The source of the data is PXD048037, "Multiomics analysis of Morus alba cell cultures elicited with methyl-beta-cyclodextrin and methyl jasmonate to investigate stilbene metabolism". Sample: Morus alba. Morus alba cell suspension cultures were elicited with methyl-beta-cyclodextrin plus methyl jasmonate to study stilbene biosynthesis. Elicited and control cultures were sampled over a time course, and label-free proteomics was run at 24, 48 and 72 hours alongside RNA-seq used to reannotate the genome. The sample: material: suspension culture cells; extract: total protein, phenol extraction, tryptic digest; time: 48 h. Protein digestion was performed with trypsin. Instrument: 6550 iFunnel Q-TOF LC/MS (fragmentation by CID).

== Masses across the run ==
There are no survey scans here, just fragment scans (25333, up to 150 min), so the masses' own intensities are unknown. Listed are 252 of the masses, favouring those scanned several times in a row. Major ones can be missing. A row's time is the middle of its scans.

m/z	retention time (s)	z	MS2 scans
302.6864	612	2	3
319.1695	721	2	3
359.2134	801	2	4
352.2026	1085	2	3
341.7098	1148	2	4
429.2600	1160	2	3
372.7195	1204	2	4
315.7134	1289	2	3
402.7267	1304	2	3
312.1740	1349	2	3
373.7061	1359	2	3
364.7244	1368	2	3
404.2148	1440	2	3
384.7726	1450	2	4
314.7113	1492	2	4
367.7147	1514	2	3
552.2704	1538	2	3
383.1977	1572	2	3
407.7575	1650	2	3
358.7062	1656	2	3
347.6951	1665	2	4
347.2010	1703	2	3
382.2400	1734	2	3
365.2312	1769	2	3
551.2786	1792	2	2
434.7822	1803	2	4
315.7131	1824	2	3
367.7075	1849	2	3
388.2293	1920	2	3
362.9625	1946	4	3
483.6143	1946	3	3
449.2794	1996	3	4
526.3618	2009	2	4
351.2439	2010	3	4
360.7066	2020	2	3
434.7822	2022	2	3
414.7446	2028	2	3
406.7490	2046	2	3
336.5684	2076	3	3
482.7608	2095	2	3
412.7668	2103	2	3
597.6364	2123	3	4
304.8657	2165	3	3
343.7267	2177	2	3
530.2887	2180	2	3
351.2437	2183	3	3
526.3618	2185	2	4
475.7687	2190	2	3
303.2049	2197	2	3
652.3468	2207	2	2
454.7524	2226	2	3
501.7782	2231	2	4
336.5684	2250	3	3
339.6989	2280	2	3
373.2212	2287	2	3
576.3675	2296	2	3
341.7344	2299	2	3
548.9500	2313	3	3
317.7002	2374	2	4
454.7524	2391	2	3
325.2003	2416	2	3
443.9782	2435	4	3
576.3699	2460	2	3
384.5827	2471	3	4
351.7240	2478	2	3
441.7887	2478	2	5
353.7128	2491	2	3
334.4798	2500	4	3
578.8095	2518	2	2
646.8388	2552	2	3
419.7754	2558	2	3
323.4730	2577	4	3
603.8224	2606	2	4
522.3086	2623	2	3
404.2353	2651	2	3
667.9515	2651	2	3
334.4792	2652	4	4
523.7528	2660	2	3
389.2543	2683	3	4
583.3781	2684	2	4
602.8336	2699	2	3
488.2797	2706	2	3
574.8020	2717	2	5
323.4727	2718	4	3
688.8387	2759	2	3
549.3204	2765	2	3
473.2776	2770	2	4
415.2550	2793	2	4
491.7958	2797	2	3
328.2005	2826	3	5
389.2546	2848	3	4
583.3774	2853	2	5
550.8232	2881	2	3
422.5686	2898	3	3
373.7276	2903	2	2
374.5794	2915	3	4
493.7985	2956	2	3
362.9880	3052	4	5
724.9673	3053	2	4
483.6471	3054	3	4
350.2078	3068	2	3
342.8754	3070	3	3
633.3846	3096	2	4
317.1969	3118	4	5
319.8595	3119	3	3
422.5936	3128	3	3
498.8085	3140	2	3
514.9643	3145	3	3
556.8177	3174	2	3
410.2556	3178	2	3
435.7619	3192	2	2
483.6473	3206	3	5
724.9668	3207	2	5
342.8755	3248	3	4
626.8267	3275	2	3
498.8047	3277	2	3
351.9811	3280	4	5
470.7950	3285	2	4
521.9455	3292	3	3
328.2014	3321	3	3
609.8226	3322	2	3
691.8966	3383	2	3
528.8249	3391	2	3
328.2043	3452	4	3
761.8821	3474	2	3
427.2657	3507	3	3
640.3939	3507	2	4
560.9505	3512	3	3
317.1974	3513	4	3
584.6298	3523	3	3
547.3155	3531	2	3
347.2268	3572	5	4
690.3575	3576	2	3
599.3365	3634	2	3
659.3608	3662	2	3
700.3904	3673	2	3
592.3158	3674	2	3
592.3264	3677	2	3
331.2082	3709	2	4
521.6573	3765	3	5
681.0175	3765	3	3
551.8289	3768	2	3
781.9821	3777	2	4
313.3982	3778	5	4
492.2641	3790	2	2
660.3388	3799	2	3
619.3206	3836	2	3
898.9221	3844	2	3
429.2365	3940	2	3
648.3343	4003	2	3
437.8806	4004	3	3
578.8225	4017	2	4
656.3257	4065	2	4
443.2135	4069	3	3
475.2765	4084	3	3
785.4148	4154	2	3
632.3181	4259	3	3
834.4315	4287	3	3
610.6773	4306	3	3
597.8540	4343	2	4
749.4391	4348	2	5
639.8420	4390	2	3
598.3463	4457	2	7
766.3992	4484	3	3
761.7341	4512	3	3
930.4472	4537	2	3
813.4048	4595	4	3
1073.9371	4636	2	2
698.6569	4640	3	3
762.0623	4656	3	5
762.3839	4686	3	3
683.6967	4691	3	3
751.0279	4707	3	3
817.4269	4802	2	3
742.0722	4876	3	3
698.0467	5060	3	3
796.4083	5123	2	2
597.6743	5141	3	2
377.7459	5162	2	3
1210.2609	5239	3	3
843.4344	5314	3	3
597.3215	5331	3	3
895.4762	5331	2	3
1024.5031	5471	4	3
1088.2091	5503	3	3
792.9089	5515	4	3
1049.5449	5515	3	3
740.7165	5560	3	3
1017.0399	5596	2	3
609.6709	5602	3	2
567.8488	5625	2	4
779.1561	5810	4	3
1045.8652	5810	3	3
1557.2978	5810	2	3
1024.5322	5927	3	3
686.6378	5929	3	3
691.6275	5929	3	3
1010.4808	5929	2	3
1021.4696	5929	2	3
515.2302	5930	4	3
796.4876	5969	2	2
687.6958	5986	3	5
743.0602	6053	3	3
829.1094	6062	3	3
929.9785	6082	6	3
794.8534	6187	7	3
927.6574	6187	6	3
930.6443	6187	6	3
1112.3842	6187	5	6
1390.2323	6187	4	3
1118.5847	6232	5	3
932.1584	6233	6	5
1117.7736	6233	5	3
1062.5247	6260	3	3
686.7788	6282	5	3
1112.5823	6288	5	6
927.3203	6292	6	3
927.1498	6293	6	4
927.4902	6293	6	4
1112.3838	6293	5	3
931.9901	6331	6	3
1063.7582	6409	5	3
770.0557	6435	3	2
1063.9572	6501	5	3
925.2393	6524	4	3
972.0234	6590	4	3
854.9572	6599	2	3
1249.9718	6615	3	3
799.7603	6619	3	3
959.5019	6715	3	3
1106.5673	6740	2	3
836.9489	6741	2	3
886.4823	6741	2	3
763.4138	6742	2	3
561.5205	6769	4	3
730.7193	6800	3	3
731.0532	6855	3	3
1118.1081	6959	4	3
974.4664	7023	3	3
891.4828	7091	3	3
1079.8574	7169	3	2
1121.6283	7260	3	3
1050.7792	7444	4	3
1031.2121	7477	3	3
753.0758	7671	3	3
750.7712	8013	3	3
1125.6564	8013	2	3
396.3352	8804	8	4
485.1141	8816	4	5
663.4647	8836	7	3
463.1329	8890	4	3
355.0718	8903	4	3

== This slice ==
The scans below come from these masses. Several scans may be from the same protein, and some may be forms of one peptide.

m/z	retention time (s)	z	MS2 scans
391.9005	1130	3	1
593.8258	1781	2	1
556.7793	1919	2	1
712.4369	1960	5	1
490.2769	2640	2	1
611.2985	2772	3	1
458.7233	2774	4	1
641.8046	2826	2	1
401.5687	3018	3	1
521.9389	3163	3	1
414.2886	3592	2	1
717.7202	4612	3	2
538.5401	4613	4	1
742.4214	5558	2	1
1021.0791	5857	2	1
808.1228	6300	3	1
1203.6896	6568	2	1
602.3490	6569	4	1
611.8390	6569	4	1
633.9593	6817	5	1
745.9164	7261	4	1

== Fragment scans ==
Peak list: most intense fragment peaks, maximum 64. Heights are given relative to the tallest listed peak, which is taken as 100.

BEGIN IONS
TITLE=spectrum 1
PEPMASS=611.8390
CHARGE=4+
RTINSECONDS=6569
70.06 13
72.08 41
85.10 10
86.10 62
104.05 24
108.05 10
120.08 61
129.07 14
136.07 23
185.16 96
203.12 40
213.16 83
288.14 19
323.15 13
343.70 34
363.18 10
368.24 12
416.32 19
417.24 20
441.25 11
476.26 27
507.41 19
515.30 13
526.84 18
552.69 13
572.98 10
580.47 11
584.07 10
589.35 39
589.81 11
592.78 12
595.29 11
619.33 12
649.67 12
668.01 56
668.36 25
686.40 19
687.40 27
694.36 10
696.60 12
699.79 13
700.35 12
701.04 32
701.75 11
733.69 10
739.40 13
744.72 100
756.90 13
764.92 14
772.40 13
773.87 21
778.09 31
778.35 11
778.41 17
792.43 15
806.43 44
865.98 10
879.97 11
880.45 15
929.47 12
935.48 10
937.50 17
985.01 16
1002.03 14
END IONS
Proposed sequence: LVMVGAPEKPLELPVFPLLMGR with a potassium ion in place of a proton (+37.956 Da); the site is not settled, probability 40% or something else, probability 60%
From: mannitol dehydrogenase (L484_002334, W9R066, Morus notabilis), if the peptide is right
Peak assignments:
- imm P, 70.06
- imm V, 72.08
- imm L/I, 86.10
- imm M, 104.05
- imm F, 120.08
- internal GA, 129.07
- a2, 185.16
- b2, 213.16
- y6++, 343.70
- y3, 363.18
- y7++, 417.24
- y4, 476.26
- y9++, 515.30
- y5, 589.35
- y6, 686.40
- y19+++, 701.04
- y20+++, 744.72
- b14++, 756.90
- b15++, 806.43
- b16++, 879.97
- y15-NH3++, 880.45
- y16++, 937.50

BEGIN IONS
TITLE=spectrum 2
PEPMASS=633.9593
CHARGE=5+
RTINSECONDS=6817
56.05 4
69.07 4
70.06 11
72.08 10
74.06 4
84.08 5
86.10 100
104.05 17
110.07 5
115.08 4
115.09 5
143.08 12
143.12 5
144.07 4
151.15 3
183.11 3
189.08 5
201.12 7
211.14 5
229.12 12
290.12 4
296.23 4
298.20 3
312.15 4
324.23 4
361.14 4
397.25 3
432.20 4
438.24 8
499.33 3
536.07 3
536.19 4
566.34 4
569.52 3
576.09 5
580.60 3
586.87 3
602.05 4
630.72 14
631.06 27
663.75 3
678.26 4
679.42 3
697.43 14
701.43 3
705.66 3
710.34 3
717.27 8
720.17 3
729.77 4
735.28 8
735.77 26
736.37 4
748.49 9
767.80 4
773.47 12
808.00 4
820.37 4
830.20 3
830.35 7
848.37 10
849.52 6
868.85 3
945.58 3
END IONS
Proposed sequence: AAMGTMDGIIDTVSAVHPLLPLIGLLKPHGK, probability 99%
From: mannitol dehydrogenase (L484_002334, W9R066, Morus notabilis)
Peak assignments:
- imm P, 70.06
- imm V, 72.08
- imm K-NH3, 84.08
- imm L/I, 86.10
- imm M, 104.05
- imm H, 110.07
- a2, 115.09
- b2, 143.08
- internal TV-H2O, 183.11
- internal TV, 201.12
- internal PL, 211.14
- internal ID, 229.12
- internal MGT, 290.12
- internal PLL, 324.23
- b5, 432.20
- y4, 438.24
- y14+++, 499.33
- y5, 566.34
- y11++, 586.87
- y18+++, 630.72
- y18+++ isotope, 631.06
- y19+++, 663.75
- b7, 678.26
- y6, 679.42
- y20+++, 697.43
- b8-H2O, 717.27
- b8, 735.28
- y21+++, 735.77
- y14++, 748.49
- y22+++, 773.47
- a9, 820.37
- b9-H2O, 830.35
- b9, 848.37
- y8, 849.52
- y18++, 945.58

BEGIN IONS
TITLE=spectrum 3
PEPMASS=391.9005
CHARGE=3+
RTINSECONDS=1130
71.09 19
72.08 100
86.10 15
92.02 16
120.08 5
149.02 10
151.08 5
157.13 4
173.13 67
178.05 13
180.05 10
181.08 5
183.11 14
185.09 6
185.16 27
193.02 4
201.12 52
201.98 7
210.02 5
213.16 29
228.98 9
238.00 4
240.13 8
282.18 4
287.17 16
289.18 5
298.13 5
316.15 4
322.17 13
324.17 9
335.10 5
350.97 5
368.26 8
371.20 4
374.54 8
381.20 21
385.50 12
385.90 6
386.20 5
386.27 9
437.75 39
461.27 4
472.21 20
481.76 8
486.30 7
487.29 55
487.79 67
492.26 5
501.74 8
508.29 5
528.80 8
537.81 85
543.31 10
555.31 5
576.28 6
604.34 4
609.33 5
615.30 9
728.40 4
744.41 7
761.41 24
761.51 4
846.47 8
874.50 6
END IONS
Proposed sequence: VTVISTSPNKK, probability 99%
From: mannitol dehydrogenase (L484_002334, W9R066, Morus notabilis)
Peak assignments:
- imm V, 72.08
- imm L/I, 86.10
- a2, 173.13
- b2-H2O, 183.11
- internal SP, 185.09
- b2, 201.12
- b3-H2O, 282.18
- y5++, 287.17
- y7++, 381.20
- p-H2O+++, 385.90
- y8++, 437.75
- y4, 486.30
- y9++, 487.29
- y9++ isotope, 487.79
- y10-H2O++, 528.80
- y10++, 537.81
- y7, 761.41
- y8, 874.50

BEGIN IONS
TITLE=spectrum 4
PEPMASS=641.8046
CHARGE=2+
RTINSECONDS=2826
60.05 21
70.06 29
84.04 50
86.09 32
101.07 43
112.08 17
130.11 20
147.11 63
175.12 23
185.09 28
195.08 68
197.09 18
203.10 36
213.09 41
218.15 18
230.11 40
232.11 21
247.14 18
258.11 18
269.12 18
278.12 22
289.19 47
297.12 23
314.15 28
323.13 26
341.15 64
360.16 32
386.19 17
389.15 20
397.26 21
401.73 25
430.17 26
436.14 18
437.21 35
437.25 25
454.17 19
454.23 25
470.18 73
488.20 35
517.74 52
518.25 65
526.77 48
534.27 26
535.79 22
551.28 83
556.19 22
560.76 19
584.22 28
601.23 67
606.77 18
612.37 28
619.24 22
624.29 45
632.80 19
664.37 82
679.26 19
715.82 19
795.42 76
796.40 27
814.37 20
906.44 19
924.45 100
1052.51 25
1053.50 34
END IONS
Proposed sequence: ETQEMIDFAAK, probability 99%
From: mannitol dehydrogenase (L484_002334, W9R066, Morus notabilis)
Peak assignments:
- imm E-H2O, 84.04
- imm Q, 101.07
- y1, 147.11
- a2, 203.10
- b2-H2O, 213.09
- y2, 218.15
- internal TQ, 230.11
- internal QE, 258.11
- y3, 289.19
- b3-H2O, 341.15
- internal MID, 360.16
- internal QEM, 389.15
- b4-H2O, 470.18
- b4, 488.20
- y9-H2O++, 517.74
- y9-NH3++, 518.25
- y9++, 526.77
- y5, 551.28
- b5-H2O, 601.23
- b5, 619.24
- p-H2O++, 632.80
- y6, 664.37
- y7, 795.42
- y8-H2O, 906.44
- y8, 924.45
- y9, 1052.51

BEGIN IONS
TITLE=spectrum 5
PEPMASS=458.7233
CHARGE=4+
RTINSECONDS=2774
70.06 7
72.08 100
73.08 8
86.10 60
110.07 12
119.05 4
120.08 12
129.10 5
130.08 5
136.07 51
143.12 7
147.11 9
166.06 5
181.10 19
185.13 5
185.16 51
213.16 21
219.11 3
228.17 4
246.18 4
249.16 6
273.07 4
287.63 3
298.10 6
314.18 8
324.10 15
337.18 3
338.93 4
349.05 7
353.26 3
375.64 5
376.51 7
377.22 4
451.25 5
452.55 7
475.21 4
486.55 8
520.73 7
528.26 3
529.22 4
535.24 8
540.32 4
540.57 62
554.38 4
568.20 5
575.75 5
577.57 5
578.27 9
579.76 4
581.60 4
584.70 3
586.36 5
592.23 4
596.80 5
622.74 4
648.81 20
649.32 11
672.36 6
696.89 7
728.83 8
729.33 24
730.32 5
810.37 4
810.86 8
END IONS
Proposed sequence: VLYC(cam)GIC(cam)HSDLHMVK, probability 99%
From: mannitol dehydrogenase (L484_002334, W9R066, Morus notabilis)
Peak assignments:
- imm V, 72.08
- imm L/I, 86.10
- imm H, 110.07
- y1-NH3, 130.08
- imm Y, 136.07
- y1, 147.11
- a2, 185.16
- b2, 213.16
- y2, 246.18
- internal C(cam)H, 298.10
- y5++, 314.18
- internal YC(cam), 324.10
- y3, 377.22
- y13+++, 540.57
- y14+++, 578.27
- y11++, 648.81
- y12++, 728.83
- y13++, 810.37

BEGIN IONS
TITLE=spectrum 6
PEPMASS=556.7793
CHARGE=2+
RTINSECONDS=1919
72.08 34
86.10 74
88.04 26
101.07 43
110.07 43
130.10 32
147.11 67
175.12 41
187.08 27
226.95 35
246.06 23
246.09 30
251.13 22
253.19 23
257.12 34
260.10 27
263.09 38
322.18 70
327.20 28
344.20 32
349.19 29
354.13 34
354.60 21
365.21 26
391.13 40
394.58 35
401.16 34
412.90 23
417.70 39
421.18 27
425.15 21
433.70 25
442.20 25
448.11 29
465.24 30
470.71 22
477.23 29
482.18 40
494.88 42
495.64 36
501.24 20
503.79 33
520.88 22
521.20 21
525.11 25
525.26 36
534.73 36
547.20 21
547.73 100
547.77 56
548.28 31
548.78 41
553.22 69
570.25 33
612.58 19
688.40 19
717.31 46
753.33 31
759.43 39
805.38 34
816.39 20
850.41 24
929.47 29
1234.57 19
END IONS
Proposed sequence: (fo)-MGHAGAIVSGGK, probability 30% or something else, probability 70%
From: Succinyl-CoA ligase [ADP-forming] subunit alpha-1 (L484_007390, W9QCQ9, Morus notabilis), if the peptide is right
Peak assignments:
- imm V, 72.08
- imm L/I, 86.10
- imm H, 110.07
- y1, 147.11
- b3, 354.13
- b9-H2O++, 417.70
- b4, 425.15
- b5, 482.18
- p-H2O++, 547.77
- b6, 553.22
- y8, 688.40
- y9, 759.43

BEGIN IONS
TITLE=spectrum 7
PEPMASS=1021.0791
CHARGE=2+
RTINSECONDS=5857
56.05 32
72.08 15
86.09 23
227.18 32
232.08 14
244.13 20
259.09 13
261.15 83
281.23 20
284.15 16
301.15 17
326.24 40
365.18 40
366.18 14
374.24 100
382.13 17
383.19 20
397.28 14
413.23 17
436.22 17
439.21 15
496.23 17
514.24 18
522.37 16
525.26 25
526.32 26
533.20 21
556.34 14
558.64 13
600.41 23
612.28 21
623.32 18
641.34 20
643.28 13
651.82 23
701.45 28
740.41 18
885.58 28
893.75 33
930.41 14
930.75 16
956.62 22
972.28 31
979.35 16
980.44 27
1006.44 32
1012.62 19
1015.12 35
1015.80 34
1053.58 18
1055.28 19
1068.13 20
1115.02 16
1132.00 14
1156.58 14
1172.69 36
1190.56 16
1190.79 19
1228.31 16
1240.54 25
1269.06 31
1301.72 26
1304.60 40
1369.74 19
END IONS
Proposed sequence: no confident match

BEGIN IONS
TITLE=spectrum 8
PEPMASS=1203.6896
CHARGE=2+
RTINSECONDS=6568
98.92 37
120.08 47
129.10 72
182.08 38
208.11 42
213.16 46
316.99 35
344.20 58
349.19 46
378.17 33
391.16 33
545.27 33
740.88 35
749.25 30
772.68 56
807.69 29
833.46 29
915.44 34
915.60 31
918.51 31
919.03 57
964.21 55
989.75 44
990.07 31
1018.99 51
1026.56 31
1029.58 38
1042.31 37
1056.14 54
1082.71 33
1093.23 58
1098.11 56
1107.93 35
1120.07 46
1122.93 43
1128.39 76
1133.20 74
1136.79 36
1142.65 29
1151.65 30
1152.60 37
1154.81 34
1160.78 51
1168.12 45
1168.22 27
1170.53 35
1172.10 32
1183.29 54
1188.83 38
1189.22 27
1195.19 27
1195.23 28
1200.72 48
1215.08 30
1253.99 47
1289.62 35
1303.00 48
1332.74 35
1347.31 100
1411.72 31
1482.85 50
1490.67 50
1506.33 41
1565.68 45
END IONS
Proposed sequence: LVMVGAPEKPLELPVFPLLMGR, probability 60% or KPSITVIQGPKPGKPTDLSRMR, probability 10% or something else, probability 30%
The evidence is split between these peptides.
From: mannitol dehydrogenase (L484_002334, W9R066, Morus notabilis), if the peptide is right
Peak assignments, assuming the first:
- imm F, 120.08
- b2, 213.16
- b3, 344.20
- y7, 833.46
- y9, 1029.58
- p-NH3++, 1195.19

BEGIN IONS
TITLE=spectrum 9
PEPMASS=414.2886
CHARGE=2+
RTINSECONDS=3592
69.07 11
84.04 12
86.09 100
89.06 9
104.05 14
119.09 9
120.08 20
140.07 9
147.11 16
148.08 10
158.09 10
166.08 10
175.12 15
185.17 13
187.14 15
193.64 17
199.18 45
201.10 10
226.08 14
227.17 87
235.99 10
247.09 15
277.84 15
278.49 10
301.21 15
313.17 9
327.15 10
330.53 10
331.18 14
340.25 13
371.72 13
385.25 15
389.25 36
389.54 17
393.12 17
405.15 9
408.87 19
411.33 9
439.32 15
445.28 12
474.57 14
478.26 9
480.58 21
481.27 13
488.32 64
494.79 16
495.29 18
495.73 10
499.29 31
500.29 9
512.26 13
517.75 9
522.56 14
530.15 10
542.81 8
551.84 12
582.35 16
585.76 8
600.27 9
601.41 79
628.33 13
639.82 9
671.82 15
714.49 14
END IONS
Proposed sequence: LILVLTR, probability 95%
From: Pyruvate kinase (L484_002343, W9RZ26, Morus notabilis)
Peak assignments:
- imm L/I, 86.09
- y1, 175.12
- a2, 199.18
- b2, 227.17
- y5++, 301.21
- b3, 340.25
- y3, 389.25
- a4, 411.33
- b4, 439.32
- y4, 488.32
- y5, 601.41
- y6, 714.49

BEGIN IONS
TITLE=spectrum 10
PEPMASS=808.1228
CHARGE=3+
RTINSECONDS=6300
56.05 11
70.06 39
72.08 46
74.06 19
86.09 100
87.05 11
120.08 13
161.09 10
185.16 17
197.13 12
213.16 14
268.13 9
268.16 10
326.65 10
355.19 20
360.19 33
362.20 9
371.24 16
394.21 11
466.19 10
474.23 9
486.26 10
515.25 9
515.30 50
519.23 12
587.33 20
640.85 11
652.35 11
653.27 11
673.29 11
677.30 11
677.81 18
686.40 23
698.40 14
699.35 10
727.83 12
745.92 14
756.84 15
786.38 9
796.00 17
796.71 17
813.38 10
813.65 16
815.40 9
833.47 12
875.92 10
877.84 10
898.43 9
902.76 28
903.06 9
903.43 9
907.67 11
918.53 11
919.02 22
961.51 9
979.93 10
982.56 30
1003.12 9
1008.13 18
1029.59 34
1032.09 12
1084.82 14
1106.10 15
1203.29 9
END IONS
Proposed sequence: LVM(ox)VGAPEKPLELPVFPLLMGR, probability 90%
From: mannitol dehydrogenase (L484_002334, W9R066, Morus notabilis)
Peak assignments:
- imm P, 70.06
- imm V, 72.08
- imm L/I, 86.09
- a2, 185.16
- b2, 213.16
- b3, 360.19
- y9++, 515.30
- b6, 587.33
- b12++, 640.85
- y6, 686.40
- b14++, 745.92
- y7, 833.47
- y16++, 918.53
- y18++, 982.56
- y9, 1029.59
- y19++, 1032.09

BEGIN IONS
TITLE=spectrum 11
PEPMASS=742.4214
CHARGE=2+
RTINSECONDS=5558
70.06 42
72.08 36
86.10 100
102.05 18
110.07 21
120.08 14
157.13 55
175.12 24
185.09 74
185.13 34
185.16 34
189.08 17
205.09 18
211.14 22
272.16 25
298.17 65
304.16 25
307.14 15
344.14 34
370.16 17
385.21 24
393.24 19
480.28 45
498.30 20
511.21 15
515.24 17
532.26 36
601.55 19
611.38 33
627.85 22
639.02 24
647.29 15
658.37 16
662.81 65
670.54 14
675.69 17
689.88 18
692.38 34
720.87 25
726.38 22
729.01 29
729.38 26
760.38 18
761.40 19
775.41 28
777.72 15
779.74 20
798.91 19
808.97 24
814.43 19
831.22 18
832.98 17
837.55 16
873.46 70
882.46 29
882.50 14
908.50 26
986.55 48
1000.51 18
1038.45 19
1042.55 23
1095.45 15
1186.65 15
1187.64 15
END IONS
Proposed sequence: SPLSIIILDDIER, probability 99%
From: Vesicle-fusing ATPase (L484_014510, W9S6Y9, Morus notabilis)
Peak assignments:
- imm P, 70.06
- imm L/I, 86.10
- imm E, 102.05
- y1, 175.12
- b2, 185.09
- b3, 298.17
- y2, 304.16
- b4, 385.21
- b5-H2O, 480.28
- b5, 498.30
- y4-NH3, 515.24
- y4, 532.26
- b6, 611.38
- y5, 647.29
- y6, 760.38
- b8, 837.55
- y7, 873.46
- y8, 986.55
- y10, 1186.65

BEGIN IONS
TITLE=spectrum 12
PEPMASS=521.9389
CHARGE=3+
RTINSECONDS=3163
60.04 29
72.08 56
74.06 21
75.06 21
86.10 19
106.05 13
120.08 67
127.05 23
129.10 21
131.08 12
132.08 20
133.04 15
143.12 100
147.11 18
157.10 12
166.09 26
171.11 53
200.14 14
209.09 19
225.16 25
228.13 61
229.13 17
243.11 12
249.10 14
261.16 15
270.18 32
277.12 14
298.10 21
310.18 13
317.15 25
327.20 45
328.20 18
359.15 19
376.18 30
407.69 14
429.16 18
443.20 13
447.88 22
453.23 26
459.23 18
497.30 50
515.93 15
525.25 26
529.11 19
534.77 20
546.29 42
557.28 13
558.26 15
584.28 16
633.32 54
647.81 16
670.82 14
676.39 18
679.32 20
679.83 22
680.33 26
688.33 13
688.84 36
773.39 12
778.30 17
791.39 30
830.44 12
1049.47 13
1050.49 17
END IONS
Proposed sequence: AVVQVFEGTSGIDNK, probability 99%
From: V-type proton ATPase subunit (L484_006060, W9QL95, Morus notabilis)
Peak assignments:
- imm S, 60.04
- imm V, 72.08
- y1++, 74.06
- imm L/I, 86.10
- imm F, 120.08
- y2++, 131.08
- a2, 143.12
- y1, 147.11
- b2, 171.11
- internal VQ, 228.13
- y2, 261.16
- b3, 270.18
- internal FE, 277.12
- internal VVQ, 327.20
- y3, 376.18
- b5, 497.30
- p-H2O+++, 515.93
- y10-H2O++, 525.25
- y5, 546.29
- y6, 633.32
- y12++, 647.81
- y13-NH3++, 688.84
- y8-H2O, 773.39
- y8, 791.39
- b8, 830.44

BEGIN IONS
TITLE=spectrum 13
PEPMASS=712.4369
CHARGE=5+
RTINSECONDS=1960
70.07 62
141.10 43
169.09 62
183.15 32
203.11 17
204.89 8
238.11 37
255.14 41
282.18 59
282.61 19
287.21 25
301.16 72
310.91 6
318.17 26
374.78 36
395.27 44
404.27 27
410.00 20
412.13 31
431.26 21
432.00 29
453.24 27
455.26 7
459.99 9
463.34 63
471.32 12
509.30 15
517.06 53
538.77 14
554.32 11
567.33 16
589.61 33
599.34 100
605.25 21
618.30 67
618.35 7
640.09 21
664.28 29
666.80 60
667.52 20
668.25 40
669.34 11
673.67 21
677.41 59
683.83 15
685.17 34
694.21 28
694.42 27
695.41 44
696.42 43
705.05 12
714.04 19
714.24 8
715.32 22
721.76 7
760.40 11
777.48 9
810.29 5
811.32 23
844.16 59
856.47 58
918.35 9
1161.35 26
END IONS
Proposed sequence: no peptide assigned

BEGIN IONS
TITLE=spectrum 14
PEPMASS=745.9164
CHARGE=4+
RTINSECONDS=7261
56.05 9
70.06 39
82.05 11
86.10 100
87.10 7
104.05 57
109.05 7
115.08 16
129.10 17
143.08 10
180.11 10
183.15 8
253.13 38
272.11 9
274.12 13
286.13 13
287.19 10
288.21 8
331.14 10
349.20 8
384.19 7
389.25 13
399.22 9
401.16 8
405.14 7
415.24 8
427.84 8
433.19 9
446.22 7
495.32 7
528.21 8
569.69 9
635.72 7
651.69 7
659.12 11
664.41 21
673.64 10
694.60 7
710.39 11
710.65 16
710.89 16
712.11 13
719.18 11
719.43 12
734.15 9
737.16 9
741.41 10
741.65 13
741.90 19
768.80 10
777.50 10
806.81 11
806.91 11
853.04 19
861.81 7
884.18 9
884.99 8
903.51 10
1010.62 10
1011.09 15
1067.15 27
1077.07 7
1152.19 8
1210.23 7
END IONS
Compared with scan 2, this peptide measures about 185.12 Da lighter. Shared peaks include that scan's b2. Shifted by that mass, divided by the ion's charge: scan 2's y4 to 253.13 (y2 here), y8 to 664.41 (y6 here), y18++ to 853.04 (y16++ here), y20+++ to 635.72 (y18+++ here).
Proposed sequence: AAMGTMDGIIDTVSAVHPLLPLIGLLKPH, probability 90%
From: mannitol dehydrogenase (L484_002334, W9R066, Morus notabilis)
Peak assignments:
- imm P, 70.06
- imm L/I, 86.10
- imm M, 104.05
- a2, 115.08
- b2, 143.08
- y2, 253.13
- b3, 274.12
- b4, 331.14
- y7++, 389.25
- internal DGII, 399.22
- internal GTMD, 405.14
- y18+++, 635.72
- y6, 664.41
- y27++++, 710.39
- y27++++ isotope, 710.65
- y27++++ 2nd isotope, 710.89
- p-H2O++++, 741.41
- p-NH3++++, 741.65
- p-NH3++++ isotope, 741.90
- y7, 777.50
- y23+++, 806.81
- y16++, 853.04
- y25+++, 884.18
- y20++, 1067.15
- y22++, 1152.19

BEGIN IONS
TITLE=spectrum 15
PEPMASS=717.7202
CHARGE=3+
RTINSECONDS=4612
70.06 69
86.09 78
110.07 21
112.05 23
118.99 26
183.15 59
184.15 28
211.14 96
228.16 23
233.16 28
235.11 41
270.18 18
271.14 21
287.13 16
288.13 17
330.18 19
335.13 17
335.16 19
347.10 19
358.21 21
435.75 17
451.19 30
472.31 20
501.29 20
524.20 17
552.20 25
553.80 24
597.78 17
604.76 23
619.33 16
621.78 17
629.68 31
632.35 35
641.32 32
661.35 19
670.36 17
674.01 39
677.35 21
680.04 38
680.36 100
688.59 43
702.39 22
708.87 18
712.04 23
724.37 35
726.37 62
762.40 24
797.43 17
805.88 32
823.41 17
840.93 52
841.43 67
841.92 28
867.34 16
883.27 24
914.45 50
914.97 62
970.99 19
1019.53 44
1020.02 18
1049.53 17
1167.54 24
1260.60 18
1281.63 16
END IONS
Proposed sequence: IPLFSAAGLPHSEIAAQIC(cam)R, probability 90%
From: V-type proton ATPase subunit (L484_006060, W9QL95, Morus notabilis)
Peak assignments:
- imm P, 70.06
- imm L/I, 86.09
- imm H, 110.07
- a2, 183.15
- b2, 211.14
- internal SAAG, 287.13
- y11++, 641.32
- p-NH3+++, 712.04
- y13++, 726.37
- y16++, 840.93
- y16++ isotope, 841.43
- y17++, 914.45
- y18++, 970.99
- y19++, 1019.53
- y10-NH3, 1167.54
- y11, 1281.63

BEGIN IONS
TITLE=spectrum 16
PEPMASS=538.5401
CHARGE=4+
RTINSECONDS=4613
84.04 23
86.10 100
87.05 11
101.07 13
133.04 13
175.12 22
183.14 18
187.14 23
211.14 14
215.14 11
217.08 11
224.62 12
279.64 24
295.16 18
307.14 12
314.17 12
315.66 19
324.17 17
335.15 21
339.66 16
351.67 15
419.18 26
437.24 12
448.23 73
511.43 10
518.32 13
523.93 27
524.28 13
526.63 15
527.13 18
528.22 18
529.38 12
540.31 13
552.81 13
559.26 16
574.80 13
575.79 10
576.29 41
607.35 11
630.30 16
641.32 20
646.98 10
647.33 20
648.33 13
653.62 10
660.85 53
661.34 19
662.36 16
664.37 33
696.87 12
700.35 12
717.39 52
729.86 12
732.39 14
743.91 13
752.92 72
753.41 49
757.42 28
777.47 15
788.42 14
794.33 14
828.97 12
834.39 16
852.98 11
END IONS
Proposed sequence: IPLFSAAGLPHSEIAAQIC(cam)R, probability 99%
From: V-type proton ATPase subunit (L484_006060, W9QL95, Morus notabilis)
Peak assignments:
- imm E-H2O, 84.04
- imm L/I, 86.10
- imm Q, 101.07
- y1, 175.12
- y3++, 224.62
- internal EIA, 314.17
- y5-NH3++, 315.66
- y5++, 324.17
- y2, 335.15
- y3, 448.23
- b5-H2O, 540.31
- b11++, 552.81
- y4-NH3, 559.26
- y4, 576.29
- y5-NH3, 630.30
- y11++, 641.32
- y5, 647.33
- b13++, 660.85
- b14++, 717.39
- b15-H2O++, 743.91
- b15++, 752.92
- b8, 757.42
- b16++, 788.42

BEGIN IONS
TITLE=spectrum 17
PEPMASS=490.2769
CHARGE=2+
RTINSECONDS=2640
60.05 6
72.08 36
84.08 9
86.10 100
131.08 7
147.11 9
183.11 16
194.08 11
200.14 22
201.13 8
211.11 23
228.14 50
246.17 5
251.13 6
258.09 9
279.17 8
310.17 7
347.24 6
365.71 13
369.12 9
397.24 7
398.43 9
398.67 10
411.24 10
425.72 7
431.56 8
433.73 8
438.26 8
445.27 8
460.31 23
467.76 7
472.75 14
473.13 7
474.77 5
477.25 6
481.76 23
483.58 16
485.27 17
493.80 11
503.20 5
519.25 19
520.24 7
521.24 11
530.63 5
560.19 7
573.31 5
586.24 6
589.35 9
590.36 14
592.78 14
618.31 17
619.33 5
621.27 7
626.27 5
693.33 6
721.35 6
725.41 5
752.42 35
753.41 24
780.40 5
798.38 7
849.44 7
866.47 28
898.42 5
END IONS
Proposed sequence: unidentified

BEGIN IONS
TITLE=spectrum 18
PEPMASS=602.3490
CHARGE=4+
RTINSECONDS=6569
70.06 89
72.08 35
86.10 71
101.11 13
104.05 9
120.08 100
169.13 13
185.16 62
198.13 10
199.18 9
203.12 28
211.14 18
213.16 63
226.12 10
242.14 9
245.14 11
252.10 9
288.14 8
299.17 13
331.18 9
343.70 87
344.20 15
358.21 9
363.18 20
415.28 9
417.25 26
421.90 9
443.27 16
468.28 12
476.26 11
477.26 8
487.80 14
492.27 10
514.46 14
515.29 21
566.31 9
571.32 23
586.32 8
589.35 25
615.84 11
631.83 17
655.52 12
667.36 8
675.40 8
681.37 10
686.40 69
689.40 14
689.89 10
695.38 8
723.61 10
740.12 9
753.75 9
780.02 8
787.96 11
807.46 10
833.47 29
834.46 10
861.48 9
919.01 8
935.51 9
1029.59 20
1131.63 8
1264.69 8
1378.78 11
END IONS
Against scan 10, the neutral mass is about 15.98 Da lighter. Recurring here: that scan's b2, y6, y7, y9 and y9++.
Proposed sequence: LVMVGAPEKPLELPVFPLLMGR, probability 99%
From: mannitol dehydrogenase (L484_002334, W9R066, Morus notabilis)
Peak assignments:
- imm P, 70.06
- imm V, 72.08
- imm L/I, 86.10
- imm K, 101.11
- imm M, 104.05
- imm F, 120.08
- a2, 185.16
- b2, 213.16
- internal GAP, 226.12
- internal MVG, 288.14
- y6++, 343.70
- b3, 344.20
- internal FPL, 358.21
- y3, 363.18
- a4, 415.28
- b4, 443.27
- internal EKPL, 468.28
- y4, 476.26
- y9++, 515.29
- b6, 571.32
- y5, 589.35
- y6, 686.40
- y7, 833.47
- y15-NH3++, 861.48
- y9, 1029.59
- b12, 1264.69

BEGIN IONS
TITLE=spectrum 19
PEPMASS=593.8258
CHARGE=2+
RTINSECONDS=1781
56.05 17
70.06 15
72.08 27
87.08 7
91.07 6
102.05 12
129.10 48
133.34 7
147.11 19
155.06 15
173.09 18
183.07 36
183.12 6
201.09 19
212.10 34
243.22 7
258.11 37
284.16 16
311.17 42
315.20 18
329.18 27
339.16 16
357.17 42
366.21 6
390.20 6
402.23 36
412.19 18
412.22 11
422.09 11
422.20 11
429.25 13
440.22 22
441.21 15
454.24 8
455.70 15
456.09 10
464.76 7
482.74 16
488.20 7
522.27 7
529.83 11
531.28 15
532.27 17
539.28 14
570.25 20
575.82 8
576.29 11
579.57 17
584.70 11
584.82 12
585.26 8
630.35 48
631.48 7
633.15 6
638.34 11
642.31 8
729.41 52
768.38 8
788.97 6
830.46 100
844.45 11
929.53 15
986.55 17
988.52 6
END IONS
Proposed sequence: EAGVTVVESPAK, probability 90%
From: Succinyl-CoA ligase [ADP-forming] subunit alpha-1 (L484_007390, W9QCQ9, Morus notabilis)
Peak assignments:
- imm V, 72.08
- a1, 102.05
- y1-H2O, 129.10
- y1, 147.11
- a2, 173.09
- b2-H2O, 183.07
- b2, 201.09
- y3, 315.20
- b4, 357.17
- y4, 402.23
- b5-H2O, 440.22
- y5, 531.28
- b6-H2O, 539.28
- p-H2O++, 584.82
- y6, 630.35
- b7-H2O, 638.34
- y7, 729.41
- y8, 830.46
- y9, 929.53
- y10, 986.55

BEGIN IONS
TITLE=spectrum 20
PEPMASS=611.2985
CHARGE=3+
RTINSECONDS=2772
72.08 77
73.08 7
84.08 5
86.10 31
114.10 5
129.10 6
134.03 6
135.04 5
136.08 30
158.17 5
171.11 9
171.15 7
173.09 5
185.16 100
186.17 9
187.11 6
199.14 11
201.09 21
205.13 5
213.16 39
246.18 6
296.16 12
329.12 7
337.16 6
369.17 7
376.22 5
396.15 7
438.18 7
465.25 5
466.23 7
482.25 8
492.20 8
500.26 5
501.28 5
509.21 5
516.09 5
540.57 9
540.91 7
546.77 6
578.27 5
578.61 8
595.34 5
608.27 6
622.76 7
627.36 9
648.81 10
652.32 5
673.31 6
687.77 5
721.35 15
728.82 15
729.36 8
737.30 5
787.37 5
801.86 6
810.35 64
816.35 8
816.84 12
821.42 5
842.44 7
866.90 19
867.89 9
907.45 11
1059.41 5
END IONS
The same neutral mass as scan 5, at another charge and at about the same time. Recurring here: that scan's b2, y2, y11++, y12++, y13++, y13+++ and y14+++.
Proposed sequence: VLYC(cam)GIC(cam)HSDLHMVK, probability 90%
From: mannitol dehydrogenase (L484_002334, W9R066, Morus notabilis)
Peak assignments:
- imm V, 72.08
- imm V isotope, 73.08
- imm K-NH3, 84.08
- imm L/I, 86.10
- y1-H2O, 129.10
- imm Y, 136.08
- a2, 185.16
- b2, 213.16
- y2, 246.18
- b3, 376.22
- y13+++, 540.57
- y14+++, 578.27
- y5, 627.36
- y11++, 648.81
- y12++, 728.82
- y13++, 810.35
- y14++, 866.90

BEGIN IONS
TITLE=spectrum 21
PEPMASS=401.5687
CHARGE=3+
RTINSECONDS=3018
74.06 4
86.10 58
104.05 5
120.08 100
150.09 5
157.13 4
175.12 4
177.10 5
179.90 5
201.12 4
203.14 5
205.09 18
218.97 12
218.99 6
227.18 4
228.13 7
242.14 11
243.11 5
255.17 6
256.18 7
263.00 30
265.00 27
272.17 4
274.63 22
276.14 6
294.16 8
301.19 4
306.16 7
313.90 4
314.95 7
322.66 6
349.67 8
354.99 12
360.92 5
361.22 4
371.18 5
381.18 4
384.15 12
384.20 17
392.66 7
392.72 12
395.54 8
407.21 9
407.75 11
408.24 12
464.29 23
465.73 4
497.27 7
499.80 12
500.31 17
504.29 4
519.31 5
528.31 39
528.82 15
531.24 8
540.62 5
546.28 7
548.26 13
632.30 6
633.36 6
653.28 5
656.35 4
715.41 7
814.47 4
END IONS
Proposed sequence: FGALVDSLKPR, probability 99%
From: Coatomer subunit gamma (L484_026915, W9R165, Morus notabilis)
Peak assignments:
- imm L/I, 86.10
- imm F, 120.08
- y1, 175.12
- a2, 177.10
- y2, 272.17
- b3, 276.14
- y7++, 407.75
- y8++, 464.29
- y9++, 499.80
- y10-H2O++, 519.31
- y10++, 528.31
- y6, 715.41
- y7, 814.47

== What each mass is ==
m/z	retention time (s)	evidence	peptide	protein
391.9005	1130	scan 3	VTVISTSPNKK	mannitol dehydrogenase (W9R066)
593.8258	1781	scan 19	EAGVTVVESPAK	Succinyl-CoA ligase [ADP-forming] subunit alpha-1 (W9QCQ9)
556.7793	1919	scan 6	(fo)-MGHAGAIVSGGK (only a guess)	Succinyl-CoA ligase [ADP-forming] subunit alpha-1 (W9QCQ9), if the peptide is right
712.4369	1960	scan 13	unassigned	-
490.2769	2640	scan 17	unassigned	-
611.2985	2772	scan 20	VLYC(cam)GIC(cam)HSDLHMVK	mannitol dehydrogenase (W9R066)
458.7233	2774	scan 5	VLYC(cam)GIC(cam)HSDLHMVK	mannitol dehydrogenase (W9R066)
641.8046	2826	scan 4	ETQEMIDFAAK	mannitol dehydrogenase (W9R066)
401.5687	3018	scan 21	FGALVDSLKPR	Coatomer subunit gamma (W9R165)
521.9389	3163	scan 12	AVVQVFEGTSGIDNK	V-type proton ATPase subunit (W9QL95)
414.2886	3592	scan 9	LILVLTR	Pyruvate kinase (W9RZ26)
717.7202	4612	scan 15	IPLFSAAGLPHSEIAAQIC(cam)R	V-type proton ATPase subunit (W9QL95)
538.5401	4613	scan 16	IPLFSAAGLPHSEIAAQIC(cam)R	V-type proton ATPase subunit (W9QL95)
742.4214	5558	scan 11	SPLSIIILDDIER	Vesicle-fusing ATPase (W9S6Y9)
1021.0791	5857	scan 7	unassigned	-
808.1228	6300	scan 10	LVM(ox)VGAPEKPLELPVFPLLMGR	mannitol dehydrogenase (W9R066)
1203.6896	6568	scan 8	LVMVGAPEKPLELPVFPLLMGR (uncertain)	mannitol dehydrogenase (W9R066), if the peptide is right
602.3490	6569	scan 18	LVMVGAPEKPLELPVFPLLMGR	mannitol dehydrogenase (W9R066)
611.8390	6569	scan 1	LVMVGAPEKPLELPVFPLLMGR + a potassium ion in place of a proton (+37.956 Da) (site open) (only a guess)	mannitol dehydrogenase (W9R066), if the peptide is right
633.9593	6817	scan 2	AAMGTMDGIIDTVSAVHPLLPLIGLLKPHGK	mannitol dehydrogenase (W9R066)
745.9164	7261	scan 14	AAMGTMDGIIDTVSAVHPLLPLIGLLKPH	mannitol dehydrogenase (W9R066)

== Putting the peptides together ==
- Scans 2, 3, 4, 5, 10, 14, 18 and 20: 6 peptides of mannitol dehydrogenase (L484_002334, W9R066, Morus notabilis). These scans cover residues 44-58, 210-220, 243-295 and 308-318 of its 364 residues. Scans 1 and 8 may belong here too.
- Scans 12, 15 and 16: 2 peptides of V-type proton ATPase subunit (L484_006060, W9QL95, Morus notabilis). These scans cover residues 146-160 and 241-260 of its 563 residues.